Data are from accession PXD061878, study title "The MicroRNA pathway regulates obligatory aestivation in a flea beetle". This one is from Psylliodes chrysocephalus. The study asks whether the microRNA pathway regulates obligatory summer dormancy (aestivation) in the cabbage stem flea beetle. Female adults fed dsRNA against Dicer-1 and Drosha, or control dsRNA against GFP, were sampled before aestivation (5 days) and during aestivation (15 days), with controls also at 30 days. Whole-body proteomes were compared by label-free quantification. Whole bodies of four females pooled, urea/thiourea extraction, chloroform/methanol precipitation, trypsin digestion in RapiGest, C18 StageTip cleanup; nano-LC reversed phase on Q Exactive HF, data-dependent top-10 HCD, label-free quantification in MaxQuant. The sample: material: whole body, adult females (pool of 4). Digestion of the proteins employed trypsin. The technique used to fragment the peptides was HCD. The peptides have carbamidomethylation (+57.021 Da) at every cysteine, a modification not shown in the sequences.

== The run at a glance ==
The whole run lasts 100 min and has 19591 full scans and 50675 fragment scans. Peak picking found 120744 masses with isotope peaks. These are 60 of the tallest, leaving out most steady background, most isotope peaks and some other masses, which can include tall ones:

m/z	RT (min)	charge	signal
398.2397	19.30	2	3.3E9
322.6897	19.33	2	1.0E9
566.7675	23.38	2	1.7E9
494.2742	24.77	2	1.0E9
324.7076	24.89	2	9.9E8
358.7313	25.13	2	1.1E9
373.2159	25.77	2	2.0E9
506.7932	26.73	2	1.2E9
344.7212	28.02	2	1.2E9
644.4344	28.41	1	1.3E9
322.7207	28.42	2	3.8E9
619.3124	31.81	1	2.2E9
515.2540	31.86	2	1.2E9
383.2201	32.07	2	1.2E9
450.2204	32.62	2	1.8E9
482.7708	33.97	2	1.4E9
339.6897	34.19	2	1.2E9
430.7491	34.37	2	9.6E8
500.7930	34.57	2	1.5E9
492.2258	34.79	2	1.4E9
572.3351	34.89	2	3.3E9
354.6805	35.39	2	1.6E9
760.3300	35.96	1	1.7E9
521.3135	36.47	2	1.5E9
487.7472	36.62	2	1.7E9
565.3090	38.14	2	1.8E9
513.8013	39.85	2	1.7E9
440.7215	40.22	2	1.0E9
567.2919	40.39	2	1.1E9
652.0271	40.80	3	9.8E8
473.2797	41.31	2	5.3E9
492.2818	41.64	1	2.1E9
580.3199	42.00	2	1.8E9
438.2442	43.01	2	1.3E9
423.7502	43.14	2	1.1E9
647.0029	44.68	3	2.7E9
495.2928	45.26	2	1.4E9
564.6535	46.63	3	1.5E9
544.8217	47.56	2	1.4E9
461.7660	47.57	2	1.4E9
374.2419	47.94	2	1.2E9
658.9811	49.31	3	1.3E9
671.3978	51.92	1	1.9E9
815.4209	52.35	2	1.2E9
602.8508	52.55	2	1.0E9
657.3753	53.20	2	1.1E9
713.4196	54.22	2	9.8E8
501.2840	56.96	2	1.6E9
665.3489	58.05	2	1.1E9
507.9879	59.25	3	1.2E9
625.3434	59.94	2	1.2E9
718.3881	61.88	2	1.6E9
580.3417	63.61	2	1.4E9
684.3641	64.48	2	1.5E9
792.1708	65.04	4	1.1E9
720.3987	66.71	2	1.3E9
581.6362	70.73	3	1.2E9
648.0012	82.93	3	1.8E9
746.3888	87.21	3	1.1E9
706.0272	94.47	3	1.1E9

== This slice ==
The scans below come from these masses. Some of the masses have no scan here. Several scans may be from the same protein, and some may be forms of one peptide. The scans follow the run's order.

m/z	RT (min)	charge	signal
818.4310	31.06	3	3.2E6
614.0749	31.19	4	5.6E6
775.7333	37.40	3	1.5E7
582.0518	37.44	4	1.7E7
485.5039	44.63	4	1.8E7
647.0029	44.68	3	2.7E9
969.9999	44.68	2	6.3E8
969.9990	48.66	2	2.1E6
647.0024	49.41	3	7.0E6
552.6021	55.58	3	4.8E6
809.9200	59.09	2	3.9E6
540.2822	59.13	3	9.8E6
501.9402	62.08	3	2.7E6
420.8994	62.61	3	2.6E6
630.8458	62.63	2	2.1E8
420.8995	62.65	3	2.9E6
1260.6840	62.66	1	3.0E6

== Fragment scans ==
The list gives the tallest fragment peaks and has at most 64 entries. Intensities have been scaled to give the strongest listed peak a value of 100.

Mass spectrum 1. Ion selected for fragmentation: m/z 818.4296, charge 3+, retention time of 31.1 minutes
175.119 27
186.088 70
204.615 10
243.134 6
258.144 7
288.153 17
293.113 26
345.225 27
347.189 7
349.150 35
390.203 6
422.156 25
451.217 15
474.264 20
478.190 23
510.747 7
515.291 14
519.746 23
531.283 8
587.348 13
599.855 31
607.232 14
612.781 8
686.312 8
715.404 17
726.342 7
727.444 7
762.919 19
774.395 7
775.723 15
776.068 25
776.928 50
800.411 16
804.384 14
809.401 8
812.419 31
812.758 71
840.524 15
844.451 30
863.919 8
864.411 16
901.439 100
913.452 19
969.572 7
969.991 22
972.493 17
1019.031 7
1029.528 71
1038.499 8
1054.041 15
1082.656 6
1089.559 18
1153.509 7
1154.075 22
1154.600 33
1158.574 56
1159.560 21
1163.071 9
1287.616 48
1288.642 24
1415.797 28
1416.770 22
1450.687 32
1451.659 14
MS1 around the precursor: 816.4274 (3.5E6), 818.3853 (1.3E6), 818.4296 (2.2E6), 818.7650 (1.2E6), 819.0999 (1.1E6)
Putative peptide: KGSNKLVIEIFADHPGQSGGAAEK
Match confidence: almost certain
Source protein: Myosin heavy chain, muscle (PSYICH_LOCUS1747, A0A9P0CBR1)
Marked peaks:
y10	901.44
parent-NH3+++	812.76
internal GQ	186.09
b14++	776.93
y23-NH3++	1154.60
parent-H2O+++	812.42
b13	1415.80
y11++	519.75
y19++	969.99
b23++	1154.08
y18++	913.45
b22++	1089.56
y23+++	775.72
b8	840.52
b21++	1054.04
y10++	451.22
y9	804.38
b5	515.29
y23++	1163.07
y14++	686.31
y17++	863.92
y13++	612.78
y11	1038.50
b7	727.44
y11-H2O++	510.75
b9	969.57
y12	1153.51
y3	347.19
y2-H2O	258.14
internal IE	243.13
internal EIF	390.20
b10	1082.66

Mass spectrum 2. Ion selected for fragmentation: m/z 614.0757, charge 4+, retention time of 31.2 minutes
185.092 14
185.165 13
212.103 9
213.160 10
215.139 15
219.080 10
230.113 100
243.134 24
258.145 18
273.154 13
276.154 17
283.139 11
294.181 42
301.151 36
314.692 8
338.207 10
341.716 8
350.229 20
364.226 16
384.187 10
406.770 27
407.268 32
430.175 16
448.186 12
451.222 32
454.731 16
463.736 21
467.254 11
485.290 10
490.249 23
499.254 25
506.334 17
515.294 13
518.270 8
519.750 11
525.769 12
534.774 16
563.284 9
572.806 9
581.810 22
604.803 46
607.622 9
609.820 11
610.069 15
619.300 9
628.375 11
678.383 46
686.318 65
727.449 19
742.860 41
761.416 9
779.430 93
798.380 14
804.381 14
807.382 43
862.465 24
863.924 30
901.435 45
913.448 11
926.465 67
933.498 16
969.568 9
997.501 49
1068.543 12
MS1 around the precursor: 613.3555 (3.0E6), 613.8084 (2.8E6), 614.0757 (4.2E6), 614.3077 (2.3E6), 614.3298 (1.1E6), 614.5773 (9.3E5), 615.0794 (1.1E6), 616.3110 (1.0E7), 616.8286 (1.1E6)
The same neutral mass as scan 1, at another charge and at about the same time. Recurring here: that scan's b9, y9, y10, y10++, y11++, y14++, y17++ and y18++.
Putative peptide: KGSNKLVIEIFADHPGQSGGAAEK
Match confidence: almost certain
Source protein: Myosin heavy chain, muscle (PSYICH_LOCUS1747, A0A9P0CBR1)
Marked peaks:
y14++	686.32
y10	901.44
y16++	807.38
y15++	742.86
y7-H2O++	301.15
y10++	451.22
y17++	863.92
b7	727.45
b5++	258.15
y2	276.15
b7++	364.23
parent-NH3++++ isotope	610.07
y16-H2O++	798.38
y9	804.38
b5	515.29
b3	273.15
parent-NH3++++	609.82
y18++	913.45
b6	628.38
internal PGQ	283.14
y11++	519.75
b9++	485.29
y7	619.30
b9	969.57
b6++	314.69

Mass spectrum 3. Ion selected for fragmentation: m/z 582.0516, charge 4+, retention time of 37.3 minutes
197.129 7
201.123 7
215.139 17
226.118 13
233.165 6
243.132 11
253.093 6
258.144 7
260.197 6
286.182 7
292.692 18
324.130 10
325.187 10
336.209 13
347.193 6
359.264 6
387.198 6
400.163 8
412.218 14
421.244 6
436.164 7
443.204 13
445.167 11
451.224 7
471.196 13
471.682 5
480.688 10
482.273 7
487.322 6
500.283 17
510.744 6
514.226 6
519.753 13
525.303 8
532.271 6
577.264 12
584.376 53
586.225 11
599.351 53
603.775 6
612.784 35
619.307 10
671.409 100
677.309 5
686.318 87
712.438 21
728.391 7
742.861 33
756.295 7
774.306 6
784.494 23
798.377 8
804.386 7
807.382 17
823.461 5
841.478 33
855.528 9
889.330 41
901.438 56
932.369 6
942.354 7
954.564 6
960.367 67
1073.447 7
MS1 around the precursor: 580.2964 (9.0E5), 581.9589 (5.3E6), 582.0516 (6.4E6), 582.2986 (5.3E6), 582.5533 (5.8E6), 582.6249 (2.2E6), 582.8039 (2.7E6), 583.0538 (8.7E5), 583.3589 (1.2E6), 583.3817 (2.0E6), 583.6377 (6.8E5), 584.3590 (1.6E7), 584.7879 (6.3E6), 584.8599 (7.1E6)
Compared with scan 1, this peptide measures about 128.09 Da lighter. Recurring here: that scan's y3, y9, y10, y10++, y11++, y13++ and y14++. Moved by the same mass: that scan's b5 to 387.20 (b4 here), b7 to 599.35 (b6 here), b8 to 712.44 (b7 here), b9 to 841.48 (b8 here), b10 to 954.56 (b9 here).
Putative peptide: GSNKLVIEIFADHPGQSGGAAEK
Match confidence: almost certain
Source protein: Myosin heavy chain, muscle (PSYICH_LOCUS1747, A0A9P0CBR1)
Marked peaks:
y14++	686.32
y10	901.44
b6	599.35
y13++	612.78
y15++	742.86
b8	841.48
b7	712.44
b5	500.28
internal IE-CO	215.14
y16++	807.38
y11++	519.75
internal FADH	471.20
y12++	577.26
internal IE	243.13
y7	619.31
internal ADH	324.13
y16-H2O++	798.38
y10++	451.22
y9	804.39
y2-H2O	258.14
b5-H2O	482.27
y13-H2O++	603.78
y6	532.27
internal DH	253.09
b4	387.20
b8++	421.24
y11-H2O++	510.74
b9	954.56
y3	347.19
b8-H2O	823.46
y14-H2O++	677.31
Probably co-isolated: DFHGETSDAISPQVLK, charge 3, m/z 581.96; its peaks: y2 260.20, y3 359.26, b3 400.16, y4 487.32, y5 584.38, b5 586.23, y6 671.41, b7 774.31, y7 784.49, y8 855.53, b8 889.33, b9 960.37

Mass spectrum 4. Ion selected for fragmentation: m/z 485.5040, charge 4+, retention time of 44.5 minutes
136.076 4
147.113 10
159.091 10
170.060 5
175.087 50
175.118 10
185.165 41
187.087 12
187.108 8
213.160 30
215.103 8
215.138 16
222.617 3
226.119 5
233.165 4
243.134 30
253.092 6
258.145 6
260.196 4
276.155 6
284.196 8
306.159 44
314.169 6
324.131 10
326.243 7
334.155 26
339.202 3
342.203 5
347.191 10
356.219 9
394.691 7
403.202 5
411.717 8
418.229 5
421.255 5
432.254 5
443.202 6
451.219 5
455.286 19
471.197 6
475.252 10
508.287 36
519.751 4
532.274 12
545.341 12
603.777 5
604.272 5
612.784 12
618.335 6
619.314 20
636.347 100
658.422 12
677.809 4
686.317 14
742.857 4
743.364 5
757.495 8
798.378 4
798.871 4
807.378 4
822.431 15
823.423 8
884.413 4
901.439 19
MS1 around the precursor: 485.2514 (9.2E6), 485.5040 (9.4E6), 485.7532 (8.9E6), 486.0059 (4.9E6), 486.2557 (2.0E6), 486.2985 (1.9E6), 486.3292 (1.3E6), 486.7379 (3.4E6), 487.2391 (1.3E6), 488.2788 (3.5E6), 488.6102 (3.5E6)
Relative to scan 3, this peptide measures about 386.19 Da lighter. Shared peaks include scan 3's y6, y10, y10++, y11++, y13++, y14++, y15++ and y16++. Shifted by that mass: scan 3's b6 to 213.16 (b2 here), b7 to 326.24 (b3 here), b8 to 455.29 (b4 here).
Putative peptide: LVIEIFADHPGQSGGAAEK
Match confidence: almost certain
Source protein: Myosin heavy chain, muscle (PSYICH_LOCUS1747, A0A9P0CBR1)
Marked peaks:
a2	185.17
b2	213.16
b4	455.29
y10	901.44
y14++	686.32
y13++	612.78
y6	532.27
y3	347.19
y1	147.11
y5	475.25
internal ADH	324.13
internal IEI	356.22
b17-H2O++	823.42
b3	326.24
internal FADH	471.20
y2	276.16
y2-H2O	258.15
y13-NH3++	604.27
y13-H2O++	603.78
y15++ isotope	743.36
internal VIE	342.20
y4	418.23
y10++	451.22
y15++	742.86
y11++	519.75
y16-NH3++	798.87
y10-NH3	884.41
y16-H2O++	798.38
y14-NH3++	677.81
y16++	807.38
Probably co-isolated: DVVIISAVR, charge 2, m/z 486.30; its peaks: y1 175.12, b2 215.10, b3 314.17, y4 432.25, y5 545.34, y6 658.42, y7 757.50

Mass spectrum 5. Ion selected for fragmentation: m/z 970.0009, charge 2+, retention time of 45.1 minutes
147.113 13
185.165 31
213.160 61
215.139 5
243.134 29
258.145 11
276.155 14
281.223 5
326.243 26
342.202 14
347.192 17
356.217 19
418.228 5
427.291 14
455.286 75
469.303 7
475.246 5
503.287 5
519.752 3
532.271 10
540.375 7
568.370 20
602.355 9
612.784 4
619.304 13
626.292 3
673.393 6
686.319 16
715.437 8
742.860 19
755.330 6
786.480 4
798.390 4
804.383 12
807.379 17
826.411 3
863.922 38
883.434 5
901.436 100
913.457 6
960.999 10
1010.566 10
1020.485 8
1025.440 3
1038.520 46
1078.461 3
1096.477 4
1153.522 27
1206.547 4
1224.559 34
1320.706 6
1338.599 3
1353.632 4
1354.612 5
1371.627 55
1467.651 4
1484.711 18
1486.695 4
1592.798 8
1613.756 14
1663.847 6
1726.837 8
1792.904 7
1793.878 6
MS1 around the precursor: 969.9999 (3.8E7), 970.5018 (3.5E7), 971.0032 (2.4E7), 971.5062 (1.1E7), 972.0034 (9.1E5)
Same neutral mass as scan 4, at another charge. Recurring here: that scan's y5, y6, y10, y11++, y13++, y14++, y15++ and y16++.
Putative peptide: LVIEIFADHPGQSGGAAEK
Match confidence: almost certain
Source protein: Myosin heavy chain, muscle (PSYICH_LOCUS1747, A0A9P0CBR1)
Marked peaks:
y10	901.44
b4	455.29
b2	213.16
y14	1371.63
y17++	863.92
y13	1224.56
a2	185.17
internal IE	243.13
y12	1153.52
b3	326.24
b5	568.37
y15++	742.86
internal IEI	356.22
y15	1484.71
y16++	807.38
y3	347.19
y14++	686.32
internal VIE	342.20
y2	276.16
a4	427.29
y16	1613.76
y7	619.30
y1	147.11
y9	804.38
y2-H2O	258.15
parent-H2O++	961.00
y6	532.27
y17	1726.84
b6	715.44
y11-H2O	1020.49
b16	1592.80
a5	540.38
b17	1663.85
y18++	913.46
internal IE-CO	215.14
y10-H2O	883.43
internal IEIF	503.29
y4	418.23
y5	475.25
y14-NH3	1354.61
b7	786.48
y13++	612.78
y13-H2O	1206.55
y11++	519.75

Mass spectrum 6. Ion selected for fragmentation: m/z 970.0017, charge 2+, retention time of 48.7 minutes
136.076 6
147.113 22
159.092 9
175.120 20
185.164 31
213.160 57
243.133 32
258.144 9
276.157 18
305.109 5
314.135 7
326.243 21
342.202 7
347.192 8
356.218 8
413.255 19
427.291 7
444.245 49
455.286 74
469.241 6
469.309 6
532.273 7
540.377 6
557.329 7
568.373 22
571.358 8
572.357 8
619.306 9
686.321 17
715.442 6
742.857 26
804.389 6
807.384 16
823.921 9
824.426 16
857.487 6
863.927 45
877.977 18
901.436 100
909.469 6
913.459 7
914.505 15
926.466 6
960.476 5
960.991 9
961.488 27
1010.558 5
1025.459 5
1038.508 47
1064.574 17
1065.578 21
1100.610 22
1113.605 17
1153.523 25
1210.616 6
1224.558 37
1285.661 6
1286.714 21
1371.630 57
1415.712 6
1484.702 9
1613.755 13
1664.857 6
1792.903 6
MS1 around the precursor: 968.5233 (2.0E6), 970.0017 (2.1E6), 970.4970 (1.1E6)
The same precursor as scan 5, but 4 min later. Recurring here: that scan's y14, y14++, y15, y15++, y16, y16++, y17++ and y18++.
Putative peptide: LVIEIFADHPGQSGGAAEK
Match confidence: almost certain
Source protein: Myosin heavy chain, muscle (PSYICH_LOCUS1747, A0A9P0CBR1)
Marked peaks:
y10	901.44
b4	455.29
b2	213.16
y14	1371.63
y11	1038.51
y17++	863.93
y13	1224.56
internal IE	243.13
a2	185.16
parent-NH3++	961.49
y15++	742.86
y12	1153.52
y1	147.11
b5	568.37
b3	326.24
y2	276.16
y14++	686.32
y16++	807.38
b17-NH3++ isotope	824.43
y16	1613.76
b17-NH3++	823.92
parent-H2O++	960.99
y15	1484.70
y7	619.31
y2-H2O	258.14
internal IEI	356.22
y3	347.19
y18++	913.46
internal VIE	342.20
y6	532.27
a4	427.29
b6	715.44
y9	804.39
a5	540.38
b18	1792.90

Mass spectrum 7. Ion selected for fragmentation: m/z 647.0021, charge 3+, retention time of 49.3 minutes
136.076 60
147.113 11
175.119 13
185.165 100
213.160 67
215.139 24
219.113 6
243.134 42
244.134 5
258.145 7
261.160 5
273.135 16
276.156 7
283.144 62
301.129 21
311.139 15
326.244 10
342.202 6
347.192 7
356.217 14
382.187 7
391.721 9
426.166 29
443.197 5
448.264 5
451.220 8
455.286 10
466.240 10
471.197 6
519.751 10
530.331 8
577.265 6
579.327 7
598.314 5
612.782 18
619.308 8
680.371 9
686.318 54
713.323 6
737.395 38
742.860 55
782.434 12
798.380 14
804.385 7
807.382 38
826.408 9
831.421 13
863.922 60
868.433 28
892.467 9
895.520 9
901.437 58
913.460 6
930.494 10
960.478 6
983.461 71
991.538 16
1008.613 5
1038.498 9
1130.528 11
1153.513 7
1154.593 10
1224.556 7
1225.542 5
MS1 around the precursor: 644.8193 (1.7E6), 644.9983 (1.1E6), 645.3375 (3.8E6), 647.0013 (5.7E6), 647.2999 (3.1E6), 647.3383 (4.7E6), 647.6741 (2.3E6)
The same neutral mass as scan 4, in a different charge state, but 5 min later. Recurring here: scan 4's y3, y10, y10++, y11++, y13++, y14++, y15++ and y16++.
Putative peptide: LVIEIFADHPGQSGGAAEK
Match confidence: almost certain
Source protein: Myosin heavy chain, muscle (PSYICH_LOCUS1747, A0A9P0CBR1)
Marked peaks:
a2	185.17
b2	213.16
y17++	863.92
y10	901.44
y15++	742.86
y14++	686.32
internal IE	243.13
y16++	807.38
internal IE-CO	215.14
y13++	612.78
internal IEI	356.22
y16-H2O++	798.38
y1	147.11
y11++	519.75
b4	455.29
b3	326.24
y11	1038.50
y7	619.31
y10++	451.22
y9	804.39
y13	1224.56
y12	1153.51
y3	347.19
y2-H2O	258.15
y2	276.16
internal FADH	471.20
y18++	913.46
y12++	577.27
internal FA	219.11
internal VIE	342.20
internal IF	261.16

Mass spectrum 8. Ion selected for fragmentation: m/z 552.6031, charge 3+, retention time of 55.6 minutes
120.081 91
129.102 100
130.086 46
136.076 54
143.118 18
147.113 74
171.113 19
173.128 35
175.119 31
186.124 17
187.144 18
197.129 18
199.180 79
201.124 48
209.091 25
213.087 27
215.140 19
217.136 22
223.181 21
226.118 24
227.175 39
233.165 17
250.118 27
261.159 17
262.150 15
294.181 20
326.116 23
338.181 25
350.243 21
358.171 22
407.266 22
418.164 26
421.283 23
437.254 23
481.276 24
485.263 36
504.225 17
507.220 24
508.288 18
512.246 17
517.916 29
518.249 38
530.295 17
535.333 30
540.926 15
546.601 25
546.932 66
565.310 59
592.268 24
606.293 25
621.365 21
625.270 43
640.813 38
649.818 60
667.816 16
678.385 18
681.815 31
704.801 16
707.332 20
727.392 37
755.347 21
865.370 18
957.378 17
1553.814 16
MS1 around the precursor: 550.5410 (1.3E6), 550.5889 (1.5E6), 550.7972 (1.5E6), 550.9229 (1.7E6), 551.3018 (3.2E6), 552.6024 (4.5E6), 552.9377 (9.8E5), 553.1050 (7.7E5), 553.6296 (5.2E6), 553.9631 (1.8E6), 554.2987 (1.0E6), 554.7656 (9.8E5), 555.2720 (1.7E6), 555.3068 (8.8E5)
Putative peptide: NKDPLNDTVVDLFK with a calcium ion in place of two protons (+37.947 Da) (unlocalised)
Match confidence: highly likely
Source protein: Myosin heavy chain, muscle (PSYICH_LOCUS1747, A0A9P0CBR1)
Marked peaks:
y1-H2O	129.10
imm F	120.08
y1	147.11
parent-NH3+++	546.93
y11++	649.82
y1-NH3	130.09
b11++	625.27
y11-H2O++	640.81
b12++	681.82
b7++	418.16
parent-H2O+++	546.60
b2-NH3	226.12
b3	358.17
y3	407.27
y5	621.37
b13++	755.35
y2	294.18
y12++	707.33

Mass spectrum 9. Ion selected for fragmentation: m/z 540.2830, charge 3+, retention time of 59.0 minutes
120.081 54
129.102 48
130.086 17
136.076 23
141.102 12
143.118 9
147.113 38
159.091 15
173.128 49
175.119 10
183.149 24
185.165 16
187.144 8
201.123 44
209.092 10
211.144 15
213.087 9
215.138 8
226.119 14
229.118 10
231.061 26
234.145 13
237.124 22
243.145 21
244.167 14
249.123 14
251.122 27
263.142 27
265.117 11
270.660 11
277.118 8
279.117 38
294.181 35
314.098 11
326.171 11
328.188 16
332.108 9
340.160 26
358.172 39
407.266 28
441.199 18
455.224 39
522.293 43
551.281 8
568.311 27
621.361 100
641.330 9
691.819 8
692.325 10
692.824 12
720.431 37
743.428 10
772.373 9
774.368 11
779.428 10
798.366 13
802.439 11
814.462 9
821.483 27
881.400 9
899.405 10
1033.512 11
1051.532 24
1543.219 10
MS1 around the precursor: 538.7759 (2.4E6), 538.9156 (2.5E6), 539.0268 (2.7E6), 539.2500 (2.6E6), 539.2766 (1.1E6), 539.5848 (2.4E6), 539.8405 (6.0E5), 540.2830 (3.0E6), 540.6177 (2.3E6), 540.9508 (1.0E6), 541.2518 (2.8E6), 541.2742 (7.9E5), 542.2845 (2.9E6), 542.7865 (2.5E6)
Relative to scan 8, the neutral mass is about 36.96 Da lighter. Shared peaks include that scan's b3, y1, y2, y3 and y5.
Putative peptide: NKDPLN(deam)DTVVDLFK
Match confidence: highly likely
Source protein: Myosin heavy chain, muscle (PSYICH_LOCUS1747, A0A9P0CBR1)
Marked peaks:
y5	621.36
imm F	120.08
internal TV-CO	173.13
y1-H2O	129.10
internal TV	201.12
y4	522.29
b4	455.22
b3	358.17
y1	147.11
y6	720.43
y2	294.18
y3	407.27
b5	568.31
y7	821.48
internal N(deam)D	231.06
b3-H2O	340.16
internal PL-CO	183.15
y9	1051.53
b2	243.15
b8-H2O++	441.20
y1-NH3	130.09
internal VDL	328.19
internal PL	211.14
b2-NH3	226.12
b7	798.37
internal DPL	326.17
y9-H2O	1033.51
internal N(deam)DT-H2O	314.10
b8	899.41
internal LN(deam)	229.12
internal DP	213.09
internal N(deam)DT	332.11
b8-H2O	881.40
b5-NH3	551.28

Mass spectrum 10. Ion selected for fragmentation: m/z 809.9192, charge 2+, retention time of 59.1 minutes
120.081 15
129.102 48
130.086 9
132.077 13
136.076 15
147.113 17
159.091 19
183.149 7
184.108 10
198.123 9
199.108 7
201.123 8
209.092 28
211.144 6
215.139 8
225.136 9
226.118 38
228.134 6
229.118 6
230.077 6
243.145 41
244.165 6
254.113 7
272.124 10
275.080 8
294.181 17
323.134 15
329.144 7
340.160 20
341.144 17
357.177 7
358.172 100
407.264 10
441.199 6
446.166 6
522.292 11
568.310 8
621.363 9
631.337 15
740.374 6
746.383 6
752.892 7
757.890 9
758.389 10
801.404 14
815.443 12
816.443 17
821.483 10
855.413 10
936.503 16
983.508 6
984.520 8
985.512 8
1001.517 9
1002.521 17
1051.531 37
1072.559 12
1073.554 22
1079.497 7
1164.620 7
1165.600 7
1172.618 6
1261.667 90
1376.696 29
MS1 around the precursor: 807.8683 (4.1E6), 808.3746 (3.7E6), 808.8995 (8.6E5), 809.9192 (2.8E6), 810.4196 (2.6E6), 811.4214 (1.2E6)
The same neutral mass as scan 9, at another charge and at about the same time. Recurring here: scan 9's b5, y1, y2, y3, y4, y5, y7 and y9.
Putative peptide: NKDPLN(deam)DTVVDLFK
Match confidence: almost certain
Source protein: Myosin heavy chain, muscle (PSYICH_LOCUS1747, A0A9P0CBR1)
Marked peaks:
b3	358.17
y11	1261.67
y1-H2O	129.10
b2	243.15
b2-NH3	226.12
y9	1051.53
y12	1376.70
b3-H2O	340.16
y1	147.11
y2	294.18
b3-NH3	341.14
y8	936.50
imm F	120.08
y11++	631.34
parent-NH3++	801.40
y4	522.29
y7	821.48
y3	407.26
y5	621.36
y1-NH3	130.09
b2-H2O	225.14
internal TV	201.12
b5	568.31
y10	1164.62
internal PL-CO	183.15
y13++	752.89
b8-H2O++	441.20
internal LN(deam)	229.12
internal PL	211.14

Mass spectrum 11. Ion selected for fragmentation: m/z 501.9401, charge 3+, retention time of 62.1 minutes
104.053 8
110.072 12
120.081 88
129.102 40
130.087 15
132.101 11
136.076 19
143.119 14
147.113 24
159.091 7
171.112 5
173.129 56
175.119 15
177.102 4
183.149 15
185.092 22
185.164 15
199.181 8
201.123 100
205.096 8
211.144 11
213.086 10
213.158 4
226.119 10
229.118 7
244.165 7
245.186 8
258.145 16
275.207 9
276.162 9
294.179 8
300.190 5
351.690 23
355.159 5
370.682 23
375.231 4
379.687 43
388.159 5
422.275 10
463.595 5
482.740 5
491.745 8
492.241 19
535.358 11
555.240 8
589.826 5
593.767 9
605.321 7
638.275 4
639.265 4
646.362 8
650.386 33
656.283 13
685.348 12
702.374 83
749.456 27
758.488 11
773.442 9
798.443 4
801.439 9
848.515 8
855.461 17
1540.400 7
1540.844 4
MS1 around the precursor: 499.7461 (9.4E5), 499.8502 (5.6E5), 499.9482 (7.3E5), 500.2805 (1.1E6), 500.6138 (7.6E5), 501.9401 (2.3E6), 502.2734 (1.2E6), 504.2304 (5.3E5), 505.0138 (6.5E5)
Putative peptide: DPLNDTVVDLFKK
Match confidence: almost certain
Source protein: Myosin heavy chain, muscle (PSYICH_LOCUS1747, A0A9P0CBR1)
Marked peaks:
imm F	120.08
y1-H2O	129.10
y5	650.39
y6	749.46
y1	147.11
a2	185.09
y1-NH3	130.09
b6	656.28
y4	535.36
b2	213.09
y3	422.28
y2	275.21
y11++	646.36
b5	555.24
y7	848.52
y10++	589.83
y12+++	463.60
internal TVV	300.19
y6++	375.23
b6-NH3	639.27
b6-H2O	638.28

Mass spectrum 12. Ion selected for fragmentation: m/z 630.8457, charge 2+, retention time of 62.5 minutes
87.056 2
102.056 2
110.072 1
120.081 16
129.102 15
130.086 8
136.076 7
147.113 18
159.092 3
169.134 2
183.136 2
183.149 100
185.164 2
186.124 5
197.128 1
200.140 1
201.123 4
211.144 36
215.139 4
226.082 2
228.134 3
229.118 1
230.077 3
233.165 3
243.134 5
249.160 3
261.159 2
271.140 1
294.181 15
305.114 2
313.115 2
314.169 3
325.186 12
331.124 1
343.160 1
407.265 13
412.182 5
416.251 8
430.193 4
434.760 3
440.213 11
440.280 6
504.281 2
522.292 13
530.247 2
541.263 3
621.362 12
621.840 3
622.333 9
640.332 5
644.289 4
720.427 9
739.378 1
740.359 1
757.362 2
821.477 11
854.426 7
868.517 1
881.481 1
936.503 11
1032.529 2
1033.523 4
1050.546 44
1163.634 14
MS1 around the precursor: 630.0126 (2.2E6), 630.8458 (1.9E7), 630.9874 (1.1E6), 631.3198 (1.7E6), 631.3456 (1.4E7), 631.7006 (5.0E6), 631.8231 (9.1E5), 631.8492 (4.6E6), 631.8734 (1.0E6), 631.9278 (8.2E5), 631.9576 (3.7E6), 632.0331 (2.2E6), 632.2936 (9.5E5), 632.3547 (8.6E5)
Relative to scan 10, the neutral mass is about 358.15 Da lighter. The peaks in common include scan 10's y1, y2, y3, y4, y5, y7 and y8.
Putative peptide: PLNDTVVDLFK
Match confidence: almost certain
Source protein: Myosin heavy chain, muscle (PSYICH_LOCUS1747, A0A9P0CBR1)
Marked peaks:
a2	183.15
y9	1050.55
b2	211.14
y1	147.11
imm F	120.08
y2	294.18
y1-H2O	129.10
y10	1163.63
y3	407.27
y4	522.29
y5	621.36
b3	325.19
y7	821.48
b4	440.21
y8	936.50
parent-NH3++	622.33
y6	720.43
y1-NH3	130.09
b8	854.43
b6	640.33
y9-NH3	1033.52
internal TV	201.12
internal NDTV	430.19
b5	541.26
parent-H2O++	621.84
internal LN	228.13
internal LF-CO	233.17
internal ND	230.08
internal VVD	314.17
y9-H2O	1032.53
internal NDT-H2O	313.12
imm N	87.06
y4-H2O	504.28
internal LF	261.16
internal DL	229.12
internal NDT	331.12
internal LN-CO	200.14
internal LND	343.16

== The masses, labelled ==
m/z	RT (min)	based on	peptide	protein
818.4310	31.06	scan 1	KGSNKLVIEIFADHPGQSGGAAEK	Myosin heavy chain, muscle (A0A9P0CBR1)
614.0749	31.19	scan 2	KGSNKLVIEIFADHPGQSGGAAEK	Myosin heavy chain, muscle (A0A9P0CBR1)
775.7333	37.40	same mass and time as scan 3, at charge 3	GSNKLVIEIFADHPGQSGGAAEK	Myosin heavy chain, muscle (A0A9P0CBR1)
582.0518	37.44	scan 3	GSNKLVIEIFADHPGQSGGAAEK	Myosin heavy chain, muscle (A0A9P0CBR1)
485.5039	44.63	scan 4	LVIEIFADHPGQSGGAAEK	Myosin heavy chain, muscle (A0A9P0CBR1)
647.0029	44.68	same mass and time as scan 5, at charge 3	LVIEIFADHPGQSGGAAEK	Myosin heavy chain, muscle (A0A9P0CBR1)
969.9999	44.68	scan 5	LVIEIFADHPGQSGGAAEK	Myosin heavy chain, muscle (A0A9P0CBR1)
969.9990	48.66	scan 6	LVIEIFADHPGQSGGAAEK	Myosin heavy chain, muscle (A0A9P0CBR1)
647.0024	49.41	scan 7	LVIEIFADHPGQSGGAAEK	Myosin heavy chain, muscle (A0A9P0CBR1)
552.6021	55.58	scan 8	NKDPLNDTVVDLFK and a calcium ion in place of two protons (+37.947 Da), position not fixed by the fragments	Myosin heavy chain, muscle (A0A9P0CBR1)
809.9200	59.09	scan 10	NKDPLN(deam)DTVVDLFK	Myosin heavy chain, muscle (A0A9P0CBR1)
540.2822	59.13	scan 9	NKDPLN(deam)DTVVDLFK	Myosin heavy chain, muscle (A0A9P0CBR1)
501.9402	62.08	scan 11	DPLNDTVVDLFKK	Myosin heavy chain, muscle (A0A9P0CBR1)
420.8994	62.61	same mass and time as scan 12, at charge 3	PLNDTVVDLFK	Myosin heavy chain, muscle (A0A9P0CBR1)
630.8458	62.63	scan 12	PLNDTVVDLFK	Myosin heavy chain, muscle (A0A9P0CBR1)
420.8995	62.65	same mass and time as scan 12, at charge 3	PLNDTVVDLFK	Myosin heavy chain, muscle (A0A9P0CBR1)
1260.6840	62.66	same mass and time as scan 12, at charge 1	PLNDTVVDLFK	Myosin heavy chain, muscle (A0A9P0CBR1)

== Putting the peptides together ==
- Scans 1, 2, 3, 4, 5, 6, 7, 8, 9, 10, 11 and 12: 6 peptides of Myosin heavy chain, muscle (PSYICH_LOCUS1747, A0A9P0CBR1). These scans cover residues 597-634 of its 1962 residues.